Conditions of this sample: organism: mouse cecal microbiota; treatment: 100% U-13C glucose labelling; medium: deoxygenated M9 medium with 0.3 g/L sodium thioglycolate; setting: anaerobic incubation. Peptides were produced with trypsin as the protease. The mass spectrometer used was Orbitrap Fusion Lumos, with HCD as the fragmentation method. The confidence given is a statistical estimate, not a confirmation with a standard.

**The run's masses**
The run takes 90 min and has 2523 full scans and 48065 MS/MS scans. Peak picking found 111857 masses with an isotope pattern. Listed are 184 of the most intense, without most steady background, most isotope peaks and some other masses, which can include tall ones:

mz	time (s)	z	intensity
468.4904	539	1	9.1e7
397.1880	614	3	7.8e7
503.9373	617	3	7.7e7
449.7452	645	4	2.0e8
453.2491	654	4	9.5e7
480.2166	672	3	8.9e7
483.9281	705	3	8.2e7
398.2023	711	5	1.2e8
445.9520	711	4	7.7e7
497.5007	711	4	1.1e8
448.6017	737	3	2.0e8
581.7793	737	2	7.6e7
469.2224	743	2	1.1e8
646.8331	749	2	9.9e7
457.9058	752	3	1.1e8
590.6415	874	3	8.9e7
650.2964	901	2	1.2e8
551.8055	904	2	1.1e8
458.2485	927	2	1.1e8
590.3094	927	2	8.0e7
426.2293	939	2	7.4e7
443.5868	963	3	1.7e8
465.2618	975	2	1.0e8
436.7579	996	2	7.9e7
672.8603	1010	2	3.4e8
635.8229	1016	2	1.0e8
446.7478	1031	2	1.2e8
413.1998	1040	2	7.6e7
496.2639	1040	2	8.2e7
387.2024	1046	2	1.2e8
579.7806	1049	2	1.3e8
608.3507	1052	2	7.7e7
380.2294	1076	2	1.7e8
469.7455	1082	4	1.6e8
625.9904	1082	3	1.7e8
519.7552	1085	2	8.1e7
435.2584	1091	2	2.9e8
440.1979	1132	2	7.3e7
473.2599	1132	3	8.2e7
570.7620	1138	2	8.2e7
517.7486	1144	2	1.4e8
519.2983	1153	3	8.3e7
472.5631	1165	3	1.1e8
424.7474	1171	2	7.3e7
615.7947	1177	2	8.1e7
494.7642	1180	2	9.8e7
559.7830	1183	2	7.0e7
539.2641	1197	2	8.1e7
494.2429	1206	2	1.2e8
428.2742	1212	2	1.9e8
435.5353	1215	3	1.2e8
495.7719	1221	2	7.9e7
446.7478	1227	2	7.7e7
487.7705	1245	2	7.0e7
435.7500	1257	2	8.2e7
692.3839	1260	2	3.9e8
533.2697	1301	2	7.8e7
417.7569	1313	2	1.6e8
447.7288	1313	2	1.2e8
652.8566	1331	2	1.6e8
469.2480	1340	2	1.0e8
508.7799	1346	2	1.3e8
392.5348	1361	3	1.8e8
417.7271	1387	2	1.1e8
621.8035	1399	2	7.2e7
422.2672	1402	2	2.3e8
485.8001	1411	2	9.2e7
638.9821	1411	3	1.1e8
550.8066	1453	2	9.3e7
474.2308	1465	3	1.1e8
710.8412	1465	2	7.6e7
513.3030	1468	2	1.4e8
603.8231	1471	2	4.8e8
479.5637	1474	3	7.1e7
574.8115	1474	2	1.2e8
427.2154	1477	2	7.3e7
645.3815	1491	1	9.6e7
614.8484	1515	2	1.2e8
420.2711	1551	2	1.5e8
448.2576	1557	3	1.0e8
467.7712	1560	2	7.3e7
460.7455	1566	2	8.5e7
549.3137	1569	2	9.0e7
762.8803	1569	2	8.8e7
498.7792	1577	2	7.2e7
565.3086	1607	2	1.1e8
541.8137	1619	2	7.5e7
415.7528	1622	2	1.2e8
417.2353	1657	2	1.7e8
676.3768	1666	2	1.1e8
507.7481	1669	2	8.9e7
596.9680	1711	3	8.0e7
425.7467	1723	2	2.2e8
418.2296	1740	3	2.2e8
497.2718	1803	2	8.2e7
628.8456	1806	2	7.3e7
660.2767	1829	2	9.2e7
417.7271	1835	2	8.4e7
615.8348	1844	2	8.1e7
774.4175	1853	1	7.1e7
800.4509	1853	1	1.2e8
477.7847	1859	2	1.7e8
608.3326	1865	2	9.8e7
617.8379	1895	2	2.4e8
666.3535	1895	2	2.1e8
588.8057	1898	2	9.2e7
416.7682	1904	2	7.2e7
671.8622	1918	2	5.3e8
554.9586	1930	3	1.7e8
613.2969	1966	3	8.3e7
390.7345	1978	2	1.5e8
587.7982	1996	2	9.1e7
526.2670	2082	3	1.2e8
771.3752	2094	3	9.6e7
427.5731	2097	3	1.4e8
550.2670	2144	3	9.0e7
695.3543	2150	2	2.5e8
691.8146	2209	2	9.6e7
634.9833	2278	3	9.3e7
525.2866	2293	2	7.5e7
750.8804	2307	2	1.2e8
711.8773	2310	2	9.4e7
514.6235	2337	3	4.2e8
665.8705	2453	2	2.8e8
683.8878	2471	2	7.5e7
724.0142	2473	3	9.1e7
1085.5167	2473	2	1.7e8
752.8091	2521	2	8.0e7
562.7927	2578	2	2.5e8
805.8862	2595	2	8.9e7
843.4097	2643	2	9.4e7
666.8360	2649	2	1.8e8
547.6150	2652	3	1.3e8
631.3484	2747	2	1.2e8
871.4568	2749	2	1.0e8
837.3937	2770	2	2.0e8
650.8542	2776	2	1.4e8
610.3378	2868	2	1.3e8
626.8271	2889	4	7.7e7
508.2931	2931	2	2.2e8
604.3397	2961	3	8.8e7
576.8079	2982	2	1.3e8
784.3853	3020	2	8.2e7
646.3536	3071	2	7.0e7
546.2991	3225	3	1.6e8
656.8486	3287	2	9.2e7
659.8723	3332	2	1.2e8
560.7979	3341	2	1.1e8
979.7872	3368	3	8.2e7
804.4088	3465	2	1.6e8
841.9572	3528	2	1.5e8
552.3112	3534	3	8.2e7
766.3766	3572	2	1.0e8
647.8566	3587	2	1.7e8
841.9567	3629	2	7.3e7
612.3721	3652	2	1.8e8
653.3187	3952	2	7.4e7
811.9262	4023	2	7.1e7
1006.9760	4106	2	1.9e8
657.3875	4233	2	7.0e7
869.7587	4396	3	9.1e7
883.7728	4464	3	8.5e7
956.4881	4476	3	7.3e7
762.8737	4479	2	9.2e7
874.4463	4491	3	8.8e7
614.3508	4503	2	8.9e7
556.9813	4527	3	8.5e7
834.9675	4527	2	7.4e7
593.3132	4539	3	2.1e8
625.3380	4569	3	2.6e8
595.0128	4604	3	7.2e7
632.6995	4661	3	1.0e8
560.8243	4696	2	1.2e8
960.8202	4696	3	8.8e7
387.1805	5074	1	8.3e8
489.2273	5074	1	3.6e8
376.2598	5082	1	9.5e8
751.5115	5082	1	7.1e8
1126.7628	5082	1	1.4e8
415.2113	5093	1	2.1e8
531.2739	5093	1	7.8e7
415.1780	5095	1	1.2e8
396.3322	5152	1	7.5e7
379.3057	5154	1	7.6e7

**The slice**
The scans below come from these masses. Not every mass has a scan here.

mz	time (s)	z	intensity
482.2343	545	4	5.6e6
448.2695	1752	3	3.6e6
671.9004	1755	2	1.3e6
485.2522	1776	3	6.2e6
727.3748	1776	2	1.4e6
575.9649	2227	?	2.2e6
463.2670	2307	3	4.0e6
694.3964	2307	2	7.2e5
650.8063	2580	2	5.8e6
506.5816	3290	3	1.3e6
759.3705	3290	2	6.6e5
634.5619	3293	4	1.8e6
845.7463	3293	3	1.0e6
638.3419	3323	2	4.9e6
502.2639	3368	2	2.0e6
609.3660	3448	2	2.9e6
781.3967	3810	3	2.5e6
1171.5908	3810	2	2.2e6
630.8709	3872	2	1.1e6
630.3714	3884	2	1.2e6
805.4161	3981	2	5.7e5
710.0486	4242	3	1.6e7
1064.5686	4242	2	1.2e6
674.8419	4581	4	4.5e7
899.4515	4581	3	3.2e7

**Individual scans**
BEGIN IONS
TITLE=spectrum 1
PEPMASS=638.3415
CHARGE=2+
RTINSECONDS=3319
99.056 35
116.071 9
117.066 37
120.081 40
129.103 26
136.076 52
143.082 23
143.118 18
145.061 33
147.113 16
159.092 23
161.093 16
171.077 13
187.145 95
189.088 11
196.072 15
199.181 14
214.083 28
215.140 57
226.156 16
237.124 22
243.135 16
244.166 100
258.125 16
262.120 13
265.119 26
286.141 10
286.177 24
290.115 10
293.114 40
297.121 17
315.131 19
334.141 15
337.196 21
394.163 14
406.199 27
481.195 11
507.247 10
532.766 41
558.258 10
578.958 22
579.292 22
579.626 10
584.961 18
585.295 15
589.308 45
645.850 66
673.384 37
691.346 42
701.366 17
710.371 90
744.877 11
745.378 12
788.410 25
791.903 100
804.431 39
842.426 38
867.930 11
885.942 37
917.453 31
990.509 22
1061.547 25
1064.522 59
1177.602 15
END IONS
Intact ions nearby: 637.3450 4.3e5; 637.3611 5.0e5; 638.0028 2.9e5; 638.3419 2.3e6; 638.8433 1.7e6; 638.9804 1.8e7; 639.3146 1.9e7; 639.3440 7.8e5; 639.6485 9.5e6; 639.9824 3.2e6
Assigned peaks: y1 at 147.113, y2 at 244.166, y6 at 691.346, y7 at 804.431, y8 at 990.509, y9 at 1061.547, b2 at 215.140, b3 at 286.177, y1-18 at 129.103, y2-18 at 226.156, a2 at 187.145, imm(W) at 159.092
Proposed peptide: TLAWLSMQTPK - high
Likely also present: GSSTYELIFEDC(+57.02)RIPK (3+, m/z 638.98): b2 at 145.061, y5 at 673.384, y6 at 788.410, y7 at 917.453, y8 at 1064.522, y9 at 1177.602

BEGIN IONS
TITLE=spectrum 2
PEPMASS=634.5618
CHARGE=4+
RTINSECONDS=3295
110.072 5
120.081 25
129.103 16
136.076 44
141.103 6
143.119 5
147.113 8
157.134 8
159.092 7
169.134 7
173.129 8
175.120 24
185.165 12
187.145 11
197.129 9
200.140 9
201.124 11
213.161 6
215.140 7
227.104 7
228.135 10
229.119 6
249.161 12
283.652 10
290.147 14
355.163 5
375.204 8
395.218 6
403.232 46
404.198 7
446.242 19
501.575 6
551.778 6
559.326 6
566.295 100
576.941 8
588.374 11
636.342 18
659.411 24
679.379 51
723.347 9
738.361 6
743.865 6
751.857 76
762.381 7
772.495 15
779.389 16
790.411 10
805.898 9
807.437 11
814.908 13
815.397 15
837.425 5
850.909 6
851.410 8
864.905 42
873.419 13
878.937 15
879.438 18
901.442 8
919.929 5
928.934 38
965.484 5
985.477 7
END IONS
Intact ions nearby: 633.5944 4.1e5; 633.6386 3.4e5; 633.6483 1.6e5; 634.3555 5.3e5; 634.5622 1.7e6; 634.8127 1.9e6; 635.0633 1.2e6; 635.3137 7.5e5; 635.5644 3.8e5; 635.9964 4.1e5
Assigned peaks: y1 at 175.120, y2 at 290.147, y3 at 403.232, y4 at 566.295, y4^2+ at 283.652, y5 at 679.379, y6 at 807.437, b6 at 738.361, b7 at 837.425, b8 at 965.484, b9^2+ at 551.778, b12^2+ at 723.347, b13^2+ at 751.857, b13^3+ at 501.575, b15^2+ at 864.905, b15^3+ at 576.941, b16^2+ at 928.934, b17^2+ at 985.477, y6-17 at 790.411, y6-18^2+ at 395.218, b16-18^2+ at 919.929, internal VQ-28 at 200.140, internal VE-28 at 201.124, internal PE at 227.104, internal VQ at 228.135, internal VE at 229.119, internal PEQ at 355.163, imm(H) at 110.072, imm(Y) at 136.076, imm(W) at 159.092
Proposed peptide: IWDSHVVQHVEDGPEQLYIDR - high

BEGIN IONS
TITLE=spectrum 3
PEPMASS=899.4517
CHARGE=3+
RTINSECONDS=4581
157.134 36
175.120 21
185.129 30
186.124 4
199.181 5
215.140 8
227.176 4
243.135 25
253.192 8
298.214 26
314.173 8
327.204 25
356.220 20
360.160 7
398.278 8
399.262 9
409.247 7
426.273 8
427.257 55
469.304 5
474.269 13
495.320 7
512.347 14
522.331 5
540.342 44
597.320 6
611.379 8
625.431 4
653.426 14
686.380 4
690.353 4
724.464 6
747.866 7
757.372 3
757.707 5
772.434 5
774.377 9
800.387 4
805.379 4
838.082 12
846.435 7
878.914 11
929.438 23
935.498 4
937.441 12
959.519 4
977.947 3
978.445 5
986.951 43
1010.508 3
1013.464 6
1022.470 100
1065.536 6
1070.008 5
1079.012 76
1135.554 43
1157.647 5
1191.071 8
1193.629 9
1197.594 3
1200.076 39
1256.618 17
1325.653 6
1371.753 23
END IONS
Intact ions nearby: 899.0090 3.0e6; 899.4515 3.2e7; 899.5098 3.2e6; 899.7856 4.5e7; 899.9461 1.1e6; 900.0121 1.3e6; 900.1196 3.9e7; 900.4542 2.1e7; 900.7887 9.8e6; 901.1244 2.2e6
Assigned peaks: no assignments
Proposed peptide: no reliable match

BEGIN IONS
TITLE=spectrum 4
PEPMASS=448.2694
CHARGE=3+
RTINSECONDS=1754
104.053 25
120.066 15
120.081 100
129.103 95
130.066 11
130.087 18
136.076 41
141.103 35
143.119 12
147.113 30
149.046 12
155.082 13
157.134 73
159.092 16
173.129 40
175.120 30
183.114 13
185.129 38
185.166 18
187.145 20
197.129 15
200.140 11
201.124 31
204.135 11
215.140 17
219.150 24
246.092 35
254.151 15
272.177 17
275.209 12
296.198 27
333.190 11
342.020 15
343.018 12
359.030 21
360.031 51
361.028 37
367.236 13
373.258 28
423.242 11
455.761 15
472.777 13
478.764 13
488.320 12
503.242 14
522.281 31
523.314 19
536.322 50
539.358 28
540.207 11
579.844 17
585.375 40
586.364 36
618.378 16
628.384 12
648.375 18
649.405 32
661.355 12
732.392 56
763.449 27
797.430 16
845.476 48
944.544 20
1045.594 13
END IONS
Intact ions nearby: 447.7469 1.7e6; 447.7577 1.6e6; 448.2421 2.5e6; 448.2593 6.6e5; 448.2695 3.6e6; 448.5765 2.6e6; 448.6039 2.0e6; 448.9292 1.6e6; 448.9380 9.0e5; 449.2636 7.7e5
Assigned peaks: y1 at 147.113, y2 at 275.209, y5 at 661.355, y6 at 732.392, y7 at 845.476, y7^2+ at 423.242, y8 at 944.544, y8^2+ at 472.777, y9 at 1045.594, y10^2+ at 579.844, b2 at 185.129, y1-18 at 129.103, y1-17 at 130.087, a2 at 157.134
Proposed peptide: LALTVIAQEEKK - high

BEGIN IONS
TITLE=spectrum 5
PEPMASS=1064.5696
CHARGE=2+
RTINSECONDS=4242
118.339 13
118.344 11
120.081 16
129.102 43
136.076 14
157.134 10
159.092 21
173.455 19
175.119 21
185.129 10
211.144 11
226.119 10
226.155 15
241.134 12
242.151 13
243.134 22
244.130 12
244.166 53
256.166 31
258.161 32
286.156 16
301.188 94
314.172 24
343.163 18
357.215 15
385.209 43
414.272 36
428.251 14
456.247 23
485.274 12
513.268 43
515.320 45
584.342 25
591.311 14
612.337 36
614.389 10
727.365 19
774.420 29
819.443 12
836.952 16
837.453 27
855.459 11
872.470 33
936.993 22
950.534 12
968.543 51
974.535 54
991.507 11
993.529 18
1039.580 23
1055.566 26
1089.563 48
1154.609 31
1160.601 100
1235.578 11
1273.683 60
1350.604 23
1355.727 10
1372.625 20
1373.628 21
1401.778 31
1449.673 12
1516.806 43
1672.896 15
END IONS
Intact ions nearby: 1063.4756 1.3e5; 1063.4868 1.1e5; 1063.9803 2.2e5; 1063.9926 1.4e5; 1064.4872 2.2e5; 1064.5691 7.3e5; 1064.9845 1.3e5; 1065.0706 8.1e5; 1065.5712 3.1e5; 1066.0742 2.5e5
Assigned peaks: y2 at 244.166, y3 at 301.188, y4 at 414.272, y5 at 515.320, y6 at 614.389, y7 at 774.420, y9 at 974.535, y10 at 1089.563, y11 at 1160.601, y12 at 1273.683, y13 at 1401.778, y14 at 1516.806, y16 at 1672.896, y16^2+ at 836.952, y17^2+ at 872.470, y18^2+ at 936.993, y19^2+ at 993.529, b3 at 256.166, b4 at 385.209, b5 at 456.247, b6 at 513.268, b7 at 612.337, b8 at 727.365, b9 at 855.459, b10 at 968.543, b11 at 1039.580, b12 at 1154.609, y1-18 at 129.102, y2-18 at 226.155, b9-18 at 837.453, b10-18 at 950.534, a4 at 357.215, a5 at 428.251, a6 at 485.274, a7 at 584.342, prec-18^2+ at 1055.566, internal AL-28 at 157.134, internal AL at 185.129, internal LE at 243.134, internal DK at 244.130, internal ALE at 314.172, internal AGVD at 343.163
Proposed peptide: AALEAGVDKLADTVC(+57.02)VTLGPK - high

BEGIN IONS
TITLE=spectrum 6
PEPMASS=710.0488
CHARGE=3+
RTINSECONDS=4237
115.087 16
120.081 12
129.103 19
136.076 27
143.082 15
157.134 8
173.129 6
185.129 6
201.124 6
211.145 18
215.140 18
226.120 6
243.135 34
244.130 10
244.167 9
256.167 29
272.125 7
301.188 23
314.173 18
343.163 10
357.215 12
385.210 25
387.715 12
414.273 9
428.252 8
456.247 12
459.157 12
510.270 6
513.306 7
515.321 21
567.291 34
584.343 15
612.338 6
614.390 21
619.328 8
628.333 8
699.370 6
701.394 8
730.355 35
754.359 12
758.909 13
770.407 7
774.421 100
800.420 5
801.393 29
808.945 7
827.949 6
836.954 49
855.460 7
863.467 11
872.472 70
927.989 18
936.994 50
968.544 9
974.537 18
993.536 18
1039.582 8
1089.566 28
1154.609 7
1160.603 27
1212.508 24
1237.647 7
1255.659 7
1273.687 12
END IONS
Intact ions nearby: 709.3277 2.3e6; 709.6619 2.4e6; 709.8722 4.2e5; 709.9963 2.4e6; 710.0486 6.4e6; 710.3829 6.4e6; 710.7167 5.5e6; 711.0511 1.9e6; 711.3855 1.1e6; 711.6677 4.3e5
The same neutral mass as scan 5, in a different charge state and at about the same time. The peaks in common include that scan's y9, y10, y11, y12, y16^2+, y17^2+, y18^2+ and y19^2+.
Assigned peaks: y2 at 244.167, y3 at 301.188, y4 at 414.273, y5 at 515.321, y6 at 614.390, y7 at 774.421, y7^2+ at 387.715, y9 at 974.537, y10 at 1089.566, y11 at 1160.603, y12 at 1273.687, y13^2+ at 701.394, y14^2+ at 758.909, y16^2+ at 836.954, y17^2+ at 872.472, y18^2+ at 936.994, y19^2+ at 993.536, b2 at 143.082, b3 at 256.167, b4 at 385.210, b5 at 456.247, b7 at 612.338, b9 at 855.460, b10 at 968.544, b11 at 1039.582, b12 at 1154.609, b13 at 1255.659, b13^2+ at 628.333, y1-18 at 129.103, y16-18^2+ at 827.949, y17-18^2+ at 863.467, y18-18^2+ at 927.989, b13-18 at 1237.647, b13-18^2+ at 619.328, a2 at 115.087, a4 at 357.215, a5 at 428.252, a7 at 584.343, internal AL-28 at 157.134, internal TV-28 at 173.129, internal AL at 185.129, internal TV at 201.124, internal TL at 215.140, internal LE at 243.135, internal DK at 244.130, internal GVD at 272.125, internal ALE at 314.173, internal AGVD at 343.163
Proposed peptide: AALEAGVDKLADTVC(+57.02)VTLGPK - high
Likely also present: KYWFEPDMDIAYGTYAR (3+, m/z 709.33): y4 at 510.270, y5 at 567.291, y6 at 730.355, b5 at 754.359, y7 at 801.393, b9 at 1212.508

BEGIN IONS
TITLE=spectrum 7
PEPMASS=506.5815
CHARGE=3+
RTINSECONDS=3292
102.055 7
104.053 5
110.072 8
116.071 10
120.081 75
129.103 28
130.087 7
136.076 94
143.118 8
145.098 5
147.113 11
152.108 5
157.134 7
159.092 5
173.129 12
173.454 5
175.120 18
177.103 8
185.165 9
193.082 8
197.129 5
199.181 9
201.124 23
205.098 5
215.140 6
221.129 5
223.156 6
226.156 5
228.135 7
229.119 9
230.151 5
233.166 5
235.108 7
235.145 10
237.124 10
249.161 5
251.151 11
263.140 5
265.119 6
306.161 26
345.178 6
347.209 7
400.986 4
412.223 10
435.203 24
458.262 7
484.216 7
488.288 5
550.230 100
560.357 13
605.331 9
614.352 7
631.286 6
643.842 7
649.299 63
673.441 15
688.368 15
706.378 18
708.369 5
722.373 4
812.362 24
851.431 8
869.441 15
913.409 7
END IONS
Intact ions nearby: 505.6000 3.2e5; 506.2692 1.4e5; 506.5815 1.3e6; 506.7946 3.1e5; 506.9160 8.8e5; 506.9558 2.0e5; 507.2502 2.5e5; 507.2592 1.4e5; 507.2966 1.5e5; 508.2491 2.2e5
Assigned peaks: y1 at 175.120, y2 at 306.161, y3 at 435.203, y4 at 550.230, y5 at 649.299, y6 at 812.362, y7 at 913.409, b2 at 230.151, b3 at 345.178, b4 at 458.262, b5 at 605.331, b6 at 706.378, b7 at 869.441, y5-18 at 631.286, b6-18 at 688.368, b7-18 at 851.431, internal DI-28 at 201.124, internal DI at 229.119, internal YV-28 at 235.145, internal TY-28 at 237.124, internal YV at 263.140, internal TY at 265.119, imm(E) at 102.055, imm(M) at 104.053, imm(F) at 120.081, imm(Y) at 136.076
Proposed peptide: TKDIFTYVDEMR - high

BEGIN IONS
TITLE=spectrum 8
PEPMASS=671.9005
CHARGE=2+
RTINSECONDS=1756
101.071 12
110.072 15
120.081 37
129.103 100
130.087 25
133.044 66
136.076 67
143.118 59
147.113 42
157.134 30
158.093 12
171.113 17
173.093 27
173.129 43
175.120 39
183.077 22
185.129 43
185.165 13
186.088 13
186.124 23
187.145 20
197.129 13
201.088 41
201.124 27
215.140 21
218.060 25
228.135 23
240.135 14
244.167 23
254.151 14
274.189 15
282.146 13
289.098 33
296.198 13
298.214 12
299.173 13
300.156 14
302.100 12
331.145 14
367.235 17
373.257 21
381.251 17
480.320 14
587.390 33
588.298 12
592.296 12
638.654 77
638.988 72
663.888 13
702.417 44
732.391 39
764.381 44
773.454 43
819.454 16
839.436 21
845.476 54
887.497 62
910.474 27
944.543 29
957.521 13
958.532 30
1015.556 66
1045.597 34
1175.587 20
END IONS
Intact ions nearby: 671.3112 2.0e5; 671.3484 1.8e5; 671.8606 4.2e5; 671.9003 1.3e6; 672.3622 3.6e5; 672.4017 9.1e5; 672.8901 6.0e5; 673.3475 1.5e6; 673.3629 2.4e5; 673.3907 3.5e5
Same neutral mass as scan 4, in a different charge state and at about the same time. Shared peaks include that scan's b2, y1, y6, y7, y8 and y9.
Assigned peaks: y1 at 147.113, y6 at 732.391, y7 at 845.476, y8 at 944.543, y9 at 1045.597, b2 at 185.129, b3 at 298.214, y1-18 at 129.103, y1-17 at 130.087, b4-18 at 381.251, b5-18 at 480.320, a2 at 157.134, imm(Q) at 101.071
Proposed peptide: LALTVIAQEEKK - high

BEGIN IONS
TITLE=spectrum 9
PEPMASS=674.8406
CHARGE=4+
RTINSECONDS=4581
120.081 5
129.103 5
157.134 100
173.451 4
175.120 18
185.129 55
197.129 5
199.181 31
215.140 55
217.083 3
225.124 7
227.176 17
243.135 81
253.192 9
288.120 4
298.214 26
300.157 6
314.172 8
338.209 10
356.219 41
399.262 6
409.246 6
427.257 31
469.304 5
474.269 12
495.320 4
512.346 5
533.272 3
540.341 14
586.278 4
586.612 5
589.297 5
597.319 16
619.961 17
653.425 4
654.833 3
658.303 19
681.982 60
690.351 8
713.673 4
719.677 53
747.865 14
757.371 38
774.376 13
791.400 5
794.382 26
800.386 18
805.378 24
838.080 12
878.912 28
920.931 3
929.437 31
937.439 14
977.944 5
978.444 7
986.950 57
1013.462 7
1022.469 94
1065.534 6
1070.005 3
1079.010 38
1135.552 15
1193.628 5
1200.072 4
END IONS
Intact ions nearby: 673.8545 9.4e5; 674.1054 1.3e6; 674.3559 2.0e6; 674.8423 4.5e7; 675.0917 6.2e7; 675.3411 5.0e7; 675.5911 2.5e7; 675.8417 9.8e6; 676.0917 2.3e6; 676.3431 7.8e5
Assigned peaks: no assignments
Proposed peptide: no peptide assigned

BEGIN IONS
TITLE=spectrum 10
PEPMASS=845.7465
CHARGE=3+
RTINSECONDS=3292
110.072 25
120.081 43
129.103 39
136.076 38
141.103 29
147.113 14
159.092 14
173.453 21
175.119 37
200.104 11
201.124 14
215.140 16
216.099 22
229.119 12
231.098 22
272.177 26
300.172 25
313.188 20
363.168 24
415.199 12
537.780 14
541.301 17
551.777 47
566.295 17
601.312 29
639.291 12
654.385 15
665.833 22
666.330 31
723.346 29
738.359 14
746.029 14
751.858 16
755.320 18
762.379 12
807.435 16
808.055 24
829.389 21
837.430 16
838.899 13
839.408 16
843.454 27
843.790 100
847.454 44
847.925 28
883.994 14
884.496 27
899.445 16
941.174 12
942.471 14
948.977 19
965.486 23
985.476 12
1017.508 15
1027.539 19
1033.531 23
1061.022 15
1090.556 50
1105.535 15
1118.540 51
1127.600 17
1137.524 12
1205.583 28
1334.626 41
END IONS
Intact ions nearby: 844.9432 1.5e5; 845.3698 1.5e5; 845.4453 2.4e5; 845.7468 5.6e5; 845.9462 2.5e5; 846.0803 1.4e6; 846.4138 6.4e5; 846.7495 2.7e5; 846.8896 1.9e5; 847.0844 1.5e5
The same neutral mass as scan 2, at another charge and at about the same time. The peaks in common include scan 2's b8, b9^2+, b12^2+, b13^2+, b17^2+, y1, y4 and y6.
Assigned peaks: y1 at 175.119, y4 at 566.295, y6 at 807.435, y8 at 1033.531, y9 at 1090.556, y10 at 1205.583, y11 at 1334.626, y15^2+ at 899.445, y16^2+ at 948.977, y17^2+ at 1017.508, y18^2+ at 1061.022, y19^2+ at 1118.540, y19^3+ at 746.029, y20^3+ at 808.055, b2 at 300.172, b3 at 415.199, b5 at 639.291, b6 at 738.359, b7 at 837.430, b8 at 965.486, b9^2+ at 551.777, b10^2+ at 601.312, b11^2+ at 665.833, b12^2+ at 723.346, b13^2+ at 751.858, b17^2+ at 985.476, a2 at 272.177, internal VE-28 at 201.124, internal VE at 229.119, imm(H) at 110.072, imm(Y) at 136.076, imm(W) at 159.092, b11^2+ M+1 at 666.330
Proposed peptide: IWDSHVVQHVEDGPEQLYIDR - high

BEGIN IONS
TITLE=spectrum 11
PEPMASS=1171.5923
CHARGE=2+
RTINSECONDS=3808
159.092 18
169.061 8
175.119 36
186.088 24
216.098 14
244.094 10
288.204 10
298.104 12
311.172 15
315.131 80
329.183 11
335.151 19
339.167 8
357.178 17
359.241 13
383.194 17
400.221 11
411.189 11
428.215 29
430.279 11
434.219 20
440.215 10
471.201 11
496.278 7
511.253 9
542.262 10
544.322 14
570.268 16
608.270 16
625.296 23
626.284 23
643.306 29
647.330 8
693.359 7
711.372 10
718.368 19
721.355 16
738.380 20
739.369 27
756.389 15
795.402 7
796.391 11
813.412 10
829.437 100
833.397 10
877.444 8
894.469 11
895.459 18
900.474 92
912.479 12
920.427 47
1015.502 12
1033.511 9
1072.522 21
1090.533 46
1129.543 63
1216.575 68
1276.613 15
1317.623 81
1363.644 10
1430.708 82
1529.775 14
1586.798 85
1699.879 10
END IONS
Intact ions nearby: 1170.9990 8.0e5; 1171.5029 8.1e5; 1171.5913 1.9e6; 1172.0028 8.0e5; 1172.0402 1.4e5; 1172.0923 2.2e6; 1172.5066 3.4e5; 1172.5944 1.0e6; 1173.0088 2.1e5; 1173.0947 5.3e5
Assigned peaks: y1 at 175.119, y2 at 288.204, y3 at 359.241, y4 at 430.279, y5 at 544.322, y8 at 829.437, y9 at 900.474, y10 at 1015.502, y11 at 1072.522, y12 at 1129.543, y13 at 1216.575, y14 at 1317.623, y15 at 1430.708, y16 at 1529.775, y17 at 1586.798, y18 at 1699.879, b2 at 186.088, b3 at 315.131, b4 at 428.215, b5 at 542.262, b6 at 643.306, b7 at 756.389, b8 at 813.412, b9 at 912.479, b2-17 at 169.061, b3-17 at 298.104, b4-17 at 411.189, b6-18 at 625.296, b6-17 at 626.284, b7-18 at 738.380, b7-17 at 739.369, b8-18 at 795.402, b8-17 at 796.391, b9-18 at 894.469, b9-17 at 895.459, a4 at 400.221, internal NT at 216.098, internal NE at 244.094, internal INT-18 at 311.172, internal INT at 329.183, internal NEI-18 at 339.167, internal NEI at 357.178, internal PGMNA at 471.201
Proposed peptide: ANEINTIGVLTSGGDAPGMNAAIR - high
Likely also present: GSWGTVC(+57.02)DDSWGISDANVVC(+57.02)R (2+, m/z 1171.00): y2 at 335.151, y3 at 434.219, y5 at 647.330, y6 at 718.368, y7 at 833.397, y8 at 920.427, y9 at 1033.511, y10 at 1090.533, y11 at 1276.613, y12 at 1363.644

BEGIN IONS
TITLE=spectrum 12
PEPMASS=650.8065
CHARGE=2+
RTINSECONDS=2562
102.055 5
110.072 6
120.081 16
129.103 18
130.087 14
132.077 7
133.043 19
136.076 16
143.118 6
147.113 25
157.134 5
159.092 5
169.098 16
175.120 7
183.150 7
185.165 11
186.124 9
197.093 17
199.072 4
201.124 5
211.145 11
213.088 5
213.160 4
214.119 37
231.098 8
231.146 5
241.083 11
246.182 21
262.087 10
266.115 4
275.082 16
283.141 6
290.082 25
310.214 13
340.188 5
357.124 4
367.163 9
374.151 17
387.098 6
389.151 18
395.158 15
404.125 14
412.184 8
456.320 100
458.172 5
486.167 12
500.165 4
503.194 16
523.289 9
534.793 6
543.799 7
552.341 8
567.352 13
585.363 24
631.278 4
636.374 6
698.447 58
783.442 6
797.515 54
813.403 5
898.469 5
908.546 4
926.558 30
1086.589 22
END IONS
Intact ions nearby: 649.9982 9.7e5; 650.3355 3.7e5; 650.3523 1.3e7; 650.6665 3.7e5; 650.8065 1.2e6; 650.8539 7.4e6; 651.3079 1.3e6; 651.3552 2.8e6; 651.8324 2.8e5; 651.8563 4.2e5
Assigned peaks: y1 at 147.113, y2 at 246.182, y4 at 523.289, y5 at 636.374, y6 at 783.442, y7 at 898.469, y1-18 at 129.103, y1-17 at 130.087, b2-18 at 241.083, b5-18 at 500.165, a1 at 102.055, a2 at 231.098, imm(F) at 120.081, imm(Y) at 136.076
Proposed peptide: EEGSDFINYVK - high
Likely also present: VNC(+57.02)EVLEPLVK (2+, m/z 650.35): b2 at 214.119, b3 at 374.151, y4 at 456.320, b4 at 503.194, y5 at 585.363, y6 at 698.447, y7 at 797.515, y8 at 926.558, y9 at 1086.589

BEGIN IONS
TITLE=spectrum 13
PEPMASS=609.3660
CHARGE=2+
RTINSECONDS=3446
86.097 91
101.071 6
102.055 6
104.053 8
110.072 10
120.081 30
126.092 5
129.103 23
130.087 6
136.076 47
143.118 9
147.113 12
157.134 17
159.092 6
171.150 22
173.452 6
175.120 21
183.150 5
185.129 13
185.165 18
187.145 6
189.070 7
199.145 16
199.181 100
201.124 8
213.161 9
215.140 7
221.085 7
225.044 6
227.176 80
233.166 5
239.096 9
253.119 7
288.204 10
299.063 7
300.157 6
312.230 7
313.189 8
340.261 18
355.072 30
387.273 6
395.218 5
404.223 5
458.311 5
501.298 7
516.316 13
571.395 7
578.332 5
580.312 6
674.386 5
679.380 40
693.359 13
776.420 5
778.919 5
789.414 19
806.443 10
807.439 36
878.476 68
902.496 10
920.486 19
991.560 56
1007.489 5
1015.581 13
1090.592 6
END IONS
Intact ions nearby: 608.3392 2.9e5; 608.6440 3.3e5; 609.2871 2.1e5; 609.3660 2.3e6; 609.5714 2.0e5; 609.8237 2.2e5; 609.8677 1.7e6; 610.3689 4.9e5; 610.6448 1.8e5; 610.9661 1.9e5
Assigned peaks: y1 at 175.120, y2 at 288.204, y3 at 387.273, y4 at 516.316, y5 at 679.380, y6 at 807.439, y6^2+ at 404.223, y7 at 878.476, y8 at 991.560, b2 at 227.176, b3 at 340.261, y6-18^2+ at 395.218, a2 at 199.181, internal LA-28 at 157.134, internal LA at 185.129, internal VL-28 at 185.165, internal VL at 213.161, internal LAQ at 313.189, imm(L/I) at 86.097, imm(Q) at 101.071, imm(E) at 102.055, imm(Y) at 136.076
Proposed peptide: LLLAQYEVLR - high

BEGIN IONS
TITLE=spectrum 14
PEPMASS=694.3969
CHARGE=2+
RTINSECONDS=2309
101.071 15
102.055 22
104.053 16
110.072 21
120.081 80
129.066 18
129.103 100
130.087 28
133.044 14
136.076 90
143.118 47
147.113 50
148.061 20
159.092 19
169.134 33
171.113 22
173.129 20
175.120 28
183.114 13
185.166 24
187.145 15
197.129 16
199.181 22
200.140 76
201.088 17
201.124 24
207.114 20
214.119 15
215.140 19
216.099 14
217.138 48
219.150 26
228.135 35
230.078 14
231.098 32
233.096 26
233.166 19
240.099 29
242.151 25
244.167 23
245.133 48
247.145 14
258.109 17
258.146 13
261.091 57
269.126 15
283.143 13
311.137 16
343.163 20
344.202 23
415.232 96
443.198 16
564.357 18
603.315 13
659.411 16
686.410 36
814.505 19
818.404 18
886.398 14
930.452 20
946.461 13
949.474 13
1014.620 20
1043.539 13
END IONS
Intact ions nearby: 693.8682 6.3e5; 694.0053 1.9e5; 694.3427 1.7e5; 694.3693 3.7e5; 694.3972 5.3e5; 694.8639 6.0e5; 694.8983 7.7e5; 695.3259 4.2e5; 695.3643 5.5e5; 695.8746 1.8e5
Assigned peaks: y1 at 147.113, y6 at 686.410, y7 at 814.505, y9 at 1014.620, y10^2+ at 564.357, b2 at 261.091, y1-18 at 129.103, y1-17 at 130.087, y2-18 at 258.146, b4-18 at 443.198, a2 at 233.096, imm(E) at 102.055, imm(M) at 104.053
Proposed peptide: MEISIKPIVTEK - fairly high
Likely also present: LMVIEEASVPGNK (2+, m/z 693.87): b2 at 245.133, b3 at 344.202, y4 at 415.232, y9 at 930.452, y10 at 1043.539

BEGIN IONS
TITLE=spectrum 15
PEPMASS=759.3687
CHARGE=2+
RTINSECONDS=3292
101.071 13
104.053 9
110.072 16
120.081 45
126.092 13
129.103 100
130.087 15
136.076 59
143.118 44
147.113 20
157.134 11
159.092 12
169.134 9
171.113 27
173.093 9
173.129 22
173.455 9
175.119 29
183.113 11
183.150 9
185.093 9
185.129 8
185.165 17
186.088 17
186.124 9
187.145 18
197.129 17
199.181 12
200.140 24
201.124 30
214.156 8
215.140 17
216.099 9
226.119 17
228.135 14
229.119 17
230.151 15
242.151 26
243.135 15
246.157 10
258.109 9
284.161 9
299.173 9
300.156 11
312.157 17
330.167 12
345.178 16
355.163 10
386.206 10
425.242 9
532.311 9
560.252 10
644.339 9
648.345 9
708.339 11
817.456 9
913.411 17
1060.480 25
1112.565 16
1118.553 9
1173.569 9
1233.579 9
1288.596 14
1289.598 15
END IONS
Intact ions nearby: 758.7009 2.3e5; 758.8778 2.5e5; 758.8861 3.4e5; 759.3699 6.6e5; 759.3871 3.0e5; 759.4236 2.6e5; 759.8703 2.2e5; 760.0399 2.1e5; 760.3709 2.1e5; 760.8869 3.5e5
The same neutral mass as scan 7, at another charge and at about the same time. Shared peaks include scan 7's b2, b3, y1 and y7.
Assigned peaks: y1 at 175.119, y7 at 913.411, y8 at 1060.480, y9 at 1173.569, y10 at 1288.596, b2 at 230.151, b3 at 345.178, imm(M) at 104.053, imm(F) at 120.081, imm(Y) at 136.076, y10 M+1 at 1289.598
Proposed peptide: TKDIFTYVDEMR - fairly high

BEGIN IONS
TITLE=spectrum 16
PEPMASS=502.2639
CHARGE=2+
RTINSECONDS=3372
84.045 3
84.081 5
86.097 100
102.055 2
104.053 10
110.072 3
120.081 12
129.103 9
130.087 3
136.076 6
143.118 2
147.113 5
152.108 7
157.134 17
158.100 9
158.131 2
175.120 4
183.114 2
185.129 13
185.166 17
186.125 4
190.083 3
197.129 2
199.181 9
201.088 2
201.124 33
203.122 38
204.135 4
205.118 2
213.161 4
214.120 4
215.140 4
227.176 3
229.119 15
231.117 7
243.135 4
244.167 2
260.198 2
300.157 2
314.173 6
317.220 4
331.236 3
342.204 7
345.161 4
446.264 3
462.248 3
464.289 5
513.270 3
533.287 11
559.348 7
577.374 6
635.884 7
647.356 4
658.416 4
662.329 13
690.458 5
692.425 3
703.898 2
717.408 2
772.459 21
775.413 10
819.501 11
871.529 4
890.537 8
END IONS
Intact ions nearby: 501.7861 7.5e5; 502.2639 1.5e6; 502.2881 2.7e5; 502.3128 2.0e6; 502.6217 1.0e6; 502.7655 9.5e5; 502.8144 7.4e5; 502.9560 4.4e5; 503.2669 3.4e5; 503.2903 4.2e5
Assigned peaks: y1 at 175.120, y3 at 462.248, y4 at 533.287, y5 at 662.329, y6 at 775.413, b2 at 229.119, b3 at 342.204, a2 at 201.124, imm(E-18) at 84.045, imm(L/I) at 86.097, imm(E) at 102.055
Proposed peptide: DLLEAWTR - fairly high
Likely also present: IAEIIFLGK (2+, m/z 502.31): y1 at 147.113, b2 at 185.129, y2 at 204.135, b3 at 314.173, y3 at 317.220, y4 at 464.289, y5 at 577.374, y6 at 690.458, y7 at 819.501, y8 at 890.537

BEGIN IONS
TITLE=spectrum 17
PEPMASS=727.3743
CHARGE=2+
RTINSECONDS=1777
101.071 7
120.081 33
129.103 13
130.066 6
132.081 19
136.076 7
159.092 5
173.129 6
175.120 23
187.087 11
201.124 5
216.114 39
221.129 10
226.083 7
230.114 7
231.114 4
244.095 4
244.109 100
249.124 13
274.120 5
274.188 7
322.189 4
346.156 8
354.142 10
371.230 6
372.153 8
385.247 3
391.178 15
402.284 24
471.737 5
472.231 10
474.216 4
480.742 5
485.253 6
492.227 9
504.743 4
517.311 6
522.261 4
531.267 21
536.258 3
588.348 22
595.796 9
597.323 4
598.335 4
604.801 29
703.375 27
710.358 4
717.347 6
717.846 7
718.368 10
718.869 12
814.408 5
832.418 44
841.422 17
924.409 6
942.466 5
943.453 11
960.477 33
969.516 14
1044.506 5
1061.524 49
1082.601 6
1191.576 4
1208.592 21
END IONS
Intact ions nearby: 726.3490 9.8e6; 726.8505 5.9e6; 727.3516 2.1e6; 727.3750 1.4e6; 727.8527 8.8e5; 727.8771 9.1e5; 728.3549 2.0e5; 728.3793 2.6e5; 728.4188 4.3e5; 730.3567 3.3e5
Assigned peaks: y1 at 175.120, y2 at 322.189, y3 at 485.253, y4 at 598.335, y6 at 841.422, y8 at 1082.601, b2 at 244.095, b3 at 372.153, b8 at 969.516, y9-17^2+ at 597.323, b2-18 at 226.083, b3-18 at 354.142, b6-18 at 710.358, prec-18^2+ at 718.368, prec-17^2+ at 718.869, imm(Q) at 101.071, imm(F) at 120.081, imm(Y) at 136.076
Proposed peptide: ENQLKDQIYFR - fairly high
Likely also present: GWFTQEDADKVR (2+, m/z 726.35): b2 at 244.109, y2 at 274.188, b3 at 391.178, y3 at 402.284, b4 at 492.227, y4 at 517.311, y5 at 588.348, y6 at 703.375, y7 at 832.418, y8 at 960.477, y9 at 1061.524, y10 at 1208.592

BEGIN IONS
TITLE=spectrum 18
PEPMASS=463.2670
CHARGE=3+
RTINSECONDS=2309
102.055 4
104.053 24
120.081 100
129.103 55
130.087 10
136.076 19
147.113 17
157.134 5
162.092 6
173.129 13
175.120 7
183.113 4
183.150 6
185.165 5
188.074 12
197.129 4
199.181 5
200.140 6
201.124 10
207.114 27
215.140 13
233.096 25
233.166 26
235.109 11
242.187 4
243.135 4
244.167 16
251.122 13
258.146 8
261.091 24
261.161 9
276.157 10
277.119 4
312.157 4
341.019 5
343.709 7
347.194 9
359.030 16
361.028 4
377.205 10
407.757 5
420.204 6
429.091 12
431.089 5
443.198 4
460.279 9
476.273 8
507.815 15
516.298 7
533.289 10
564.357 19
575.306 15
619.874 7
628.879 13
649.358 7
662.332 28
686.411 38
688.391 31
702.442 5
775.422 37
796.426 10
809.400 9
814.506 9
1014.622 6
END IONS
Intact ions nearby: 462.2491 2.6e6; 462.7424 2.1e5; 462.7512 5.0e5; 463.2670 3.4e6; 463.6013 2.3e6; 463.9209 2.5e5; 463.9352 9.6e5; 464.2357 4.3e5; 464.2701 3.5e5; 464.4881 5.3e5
The same neutral mass as scan 14, in a different charge state and at about the same time. Shared peaks include scan 14's b2, y1, y6, y7, y9 and y10^2+.
Assigned peaks: y1 at 147.113, y2 at 276.157, y3 at 377.205, y4 at 476.273, y6 at 686.411, y6^2+ at 343.709, y7 at 814.506, y7^2+ at 407.757, y9 at 1014.622, y9^2+ at 507.815, y10^2+ at 564.357, y11^2+ at 628.879, b2 at 261.091, y1-18 at 129.103, y1-17 at 130.087, y2-18 at 258.146, y11-18^2+ at 619.874, b4-18 at 443.198, a2 at 233.096, imm(E) at 102.055, imm(M) at 104.053
Proposed peptide: MEISIKPIVTEK - high

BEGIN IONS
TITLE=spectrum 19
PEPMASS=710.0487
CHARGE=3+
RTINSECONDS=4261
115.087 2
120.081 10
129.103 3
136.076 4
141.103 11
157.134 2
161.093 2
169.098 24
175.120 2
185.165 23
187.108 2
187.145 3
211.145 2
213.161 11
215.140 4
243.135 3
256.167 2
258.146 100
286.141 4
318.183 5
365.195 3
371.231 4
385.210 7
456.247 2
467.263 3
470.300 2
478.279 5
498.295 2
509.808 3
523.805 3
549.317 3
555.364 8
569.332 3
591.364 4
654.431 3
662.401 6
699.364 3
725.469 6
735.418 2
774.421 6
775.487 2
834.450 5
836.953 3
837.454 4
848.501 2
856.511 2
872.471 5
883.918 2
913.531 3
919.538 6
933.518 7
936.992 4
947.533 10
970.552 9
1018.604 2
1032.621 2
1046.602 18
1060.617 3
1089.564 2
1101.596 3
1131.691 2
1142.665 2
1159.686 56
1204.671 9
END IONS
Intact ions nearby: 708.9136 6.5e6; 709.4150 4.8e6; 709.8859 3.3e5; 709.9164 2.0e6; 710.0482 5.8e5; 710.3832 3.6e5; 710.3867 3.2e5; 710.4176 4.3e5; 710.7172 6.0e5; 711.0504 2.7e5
Same precursor as scan 6 and at about the same time. Recurring here: scan 6's b3, b4, b5, y7, y10, y16^2+, y17^2+ and y18^2+.
Assigned peaks: y7 at 774.421, y10 at 1089.564, y16^2+ at 836.953, y17^2+ at 872.471, y18^2+ at 936.992, b3 at 256.167, b4 at 385.210, b5 at 456.247, y1-18 at 129.103, y5-17 at 498.295, b9-18 at 837.454, a2 at 115.087
Proposed peptide: AALEAGVDKLADTVC(+57.02)VTLGPK - fairly high

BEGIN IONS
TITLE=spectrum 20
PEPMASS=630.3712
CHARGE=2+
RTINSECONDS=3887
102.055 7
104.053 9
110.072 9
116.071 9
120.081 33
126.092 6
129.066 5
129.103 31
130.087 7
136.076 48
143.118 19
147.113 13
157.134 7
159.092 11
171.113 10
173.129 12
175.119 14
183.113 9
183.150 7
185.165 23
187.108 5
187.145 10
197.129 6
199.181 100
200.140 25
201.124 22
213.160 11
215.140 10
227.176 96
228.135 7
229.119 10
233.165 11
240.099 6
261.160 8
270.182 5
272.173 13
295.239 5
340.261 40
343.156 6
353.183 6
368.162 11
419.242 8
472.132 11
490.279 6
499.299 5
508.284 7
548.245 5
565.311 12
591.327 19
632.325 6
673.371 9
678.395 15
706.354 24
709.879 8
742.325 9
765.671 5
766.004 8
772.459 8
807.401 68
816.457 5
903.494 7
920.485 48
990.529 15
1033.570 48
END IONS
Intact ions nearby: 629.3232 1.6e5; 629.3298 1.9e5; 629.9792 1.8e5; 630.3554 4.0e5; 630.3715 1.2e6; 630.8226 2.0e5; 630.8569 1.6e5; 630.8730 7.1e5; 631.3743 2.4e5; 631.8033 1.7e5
Assigned peaks: y1 at 175.119, y2 at 272.173, y3 at 419.242, y4 at 490.279, y5 at 591.327, y6 at 706.354, y7 at 807.401, y8 at 920.485, y9 at 1033.570, b2 at 227.176, b3 at 340.261, y9-18^2+ at 508.284, a2 at 199.181, internal LT-28 at 187.145, internal LT-18 at 197.129, internal LT at 215.140, imm(F) at 120.081
Proposed peptide: ILLLTDTAFPR - high

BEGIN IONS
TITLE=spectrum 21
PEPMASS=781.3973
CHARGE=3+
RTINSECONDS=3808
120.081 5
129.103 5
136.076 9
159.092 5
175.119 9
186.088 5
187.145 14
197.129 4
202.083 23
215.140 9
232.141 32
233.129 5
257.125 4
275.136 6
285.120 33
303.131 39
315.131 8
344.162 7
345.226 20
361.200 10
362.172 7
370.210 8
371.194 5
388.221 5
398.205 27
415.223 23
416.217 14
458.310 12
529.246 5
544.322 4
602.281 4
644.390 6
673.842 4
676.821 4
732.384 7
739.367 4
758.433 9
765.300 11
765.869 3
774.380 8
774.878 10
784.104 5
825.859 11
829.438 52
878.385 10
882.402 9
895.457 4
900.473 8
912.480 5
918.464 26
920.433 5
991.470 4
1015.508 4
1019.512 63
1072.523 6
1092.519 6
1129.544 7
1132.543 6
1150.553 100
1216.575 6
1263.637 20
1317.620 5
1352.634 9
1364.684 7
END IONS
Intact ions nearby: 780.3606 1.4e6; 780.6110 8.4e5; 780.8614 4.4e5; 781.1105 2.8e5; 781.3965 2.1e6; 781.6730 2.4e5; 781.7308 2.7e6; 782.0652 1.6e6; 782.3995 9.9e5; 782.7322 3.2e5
The same neutral mass as scan 11, at another charge and at about the same time. The peaks in common include scan 11's y5, y8, y9, y10, y11, y12, y13 and y14.
Assigned peaks: y1 at 175.119, y5 at 544.322, y7 at 732.384, y8 at 829.438, y8^2+ at 415.223, y9 at 900.473, y10 at 1015.508, y11 at 1072.523, y12 at 1129.544, y13 at 1216.575, y14 at 1317.620, b2 at 186.088, b3 at 315.131, b9 at 912.480, b7-17 at 739.367, b9-17 at 895.457
Proposed peptide: ANEINTIGVLTSGGDAPGMNAAIR - high

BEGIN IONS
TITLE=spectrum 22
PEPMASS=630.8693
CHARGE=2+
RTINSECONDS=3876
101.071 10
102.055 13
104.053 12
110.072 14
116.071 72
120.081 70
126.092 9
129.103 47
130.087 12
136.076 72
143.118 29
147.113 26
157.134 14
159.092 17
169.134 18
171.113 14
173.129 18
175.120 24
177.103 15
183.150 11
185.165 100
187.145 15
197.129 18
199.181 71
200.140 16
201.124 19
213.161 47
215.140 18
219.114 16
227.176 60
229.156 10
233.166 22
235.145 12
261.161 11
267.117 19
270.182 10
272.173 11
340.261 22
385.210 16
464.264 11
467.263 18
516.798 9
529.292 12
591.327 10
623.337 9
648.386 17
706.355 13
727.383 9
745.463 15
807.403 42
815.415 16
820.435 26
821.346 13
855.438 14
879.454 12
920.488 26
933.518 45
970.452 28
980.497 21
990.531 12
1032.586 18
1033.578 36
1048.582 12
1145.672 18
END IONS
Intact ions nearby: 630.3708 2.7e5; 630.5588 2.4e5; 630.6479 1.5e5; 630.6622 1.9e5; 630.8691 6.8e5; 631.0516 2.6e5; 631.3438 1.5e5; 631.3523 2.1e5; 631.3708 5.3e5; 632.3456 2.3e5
Assigned peaks: y1 at 175.120, y2 at 272.173, y5 at 591.327, y6 at 706.355, y7 at 807.403, y8 at 920.488, y9 at 1033.578, b2 at 227.176, b3 at 340.261, a2 at 199.181, imm(F) at 120.081
Proposed peptide: ILLLTDTAFPR with an M+1 precursor - fairly high

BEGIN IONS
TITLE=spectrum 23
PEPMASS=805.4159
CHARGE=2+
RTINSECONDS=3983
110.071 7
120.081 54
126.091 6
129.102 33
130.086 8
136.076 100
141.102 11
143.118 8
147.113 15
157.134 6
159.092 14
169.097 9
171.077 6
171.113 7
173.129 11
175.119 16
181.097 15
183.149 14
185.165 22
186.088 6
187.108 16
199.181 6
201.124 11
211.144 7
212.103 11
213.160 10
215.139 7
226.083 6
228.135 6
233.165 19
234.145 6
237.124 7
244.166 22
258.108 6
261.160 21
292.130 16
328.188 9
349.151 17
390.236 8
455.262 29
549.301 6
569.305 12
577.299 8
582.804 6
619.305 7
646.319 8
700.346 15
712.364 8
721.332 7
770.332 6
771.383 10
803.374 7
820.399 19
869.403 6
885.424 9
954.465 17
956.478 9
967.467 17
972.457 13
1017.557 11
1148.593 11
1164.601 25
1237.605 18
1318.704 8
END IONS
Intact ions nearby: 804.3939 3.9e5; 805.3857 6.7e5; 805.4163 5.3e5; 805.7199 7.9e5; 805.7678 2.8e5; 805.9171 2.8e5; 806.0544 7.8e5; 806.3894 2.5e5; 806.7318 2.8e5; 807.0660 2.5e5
Assigned peaks: y1 at 147.113, y2 at 234.145, y4 at 390.236, y10 at 1017.557, y11 at 1148.593, y13 at 1318.704, b2 at 292.130, b3 at 349.151, y1-18 at 129.102, y1-17 at 130.086, imm(Y) at 136.076
Proposed peptide: YQGLMSLQDALGVSK - high
Likely also present: APFFSNGVFLSSSTSNAMNPNPK (3+, m/z 805.39): b2 at 169.097, y2 at 244.166, y4 at 455.262, y5 at 569.305, y6 at 700.346, b7 at 721.332, y7 at 771.383, b8 at 820.399, y8 at 885.424, b9 at 967.467, y9 at 972.457

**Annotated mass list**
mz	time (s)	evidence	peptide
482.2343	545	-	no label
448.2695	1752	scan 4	LALTVIAQEEKK
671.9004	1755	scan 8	LALTVIAQEEKK
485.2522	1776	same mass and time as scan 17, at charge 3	ENQLKDQIYFR
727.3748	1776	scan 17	ENQLKDQIYFR
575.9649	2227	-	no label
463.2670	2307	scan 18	MEISIKPIVTEK
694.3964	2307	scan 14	MEISIKPIVTEK
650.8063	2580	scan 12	EEGSDFINYVK
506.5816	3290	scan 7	TKDIFTYVDEMR
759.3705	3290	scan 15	TKDIFTYVDEMR
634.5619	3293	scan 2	IWDSHVVQHVEDGPEQLYIDR
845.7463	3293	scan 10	IWDSHVVQHVEDGPEQLYIDR
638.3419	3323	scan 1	TLAWLSMQTPK
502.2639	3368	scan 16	DLLEAWTR
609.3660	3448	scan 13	LLLAQYEVLR
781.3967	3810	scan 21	ANEINTIGVLTSGGDAPGMNAAIR
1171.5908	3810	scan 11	ANEINTIGVLTSGGDAPGMNAAIR
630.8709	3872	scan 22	ILLLTDTAFPR with an M+1 precursor
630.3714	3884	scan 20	ILLLTDTAFPR
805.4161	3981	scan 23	YQGLMSLQDALGVSK
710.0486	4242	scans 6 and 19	AALEAGVDKLADTVC(+57.02)VTLGPK
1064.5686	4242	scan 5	AALEAGVDKLADTVC(+57.02)VTLGPK
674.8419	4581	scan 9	no label
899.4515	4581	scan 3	no label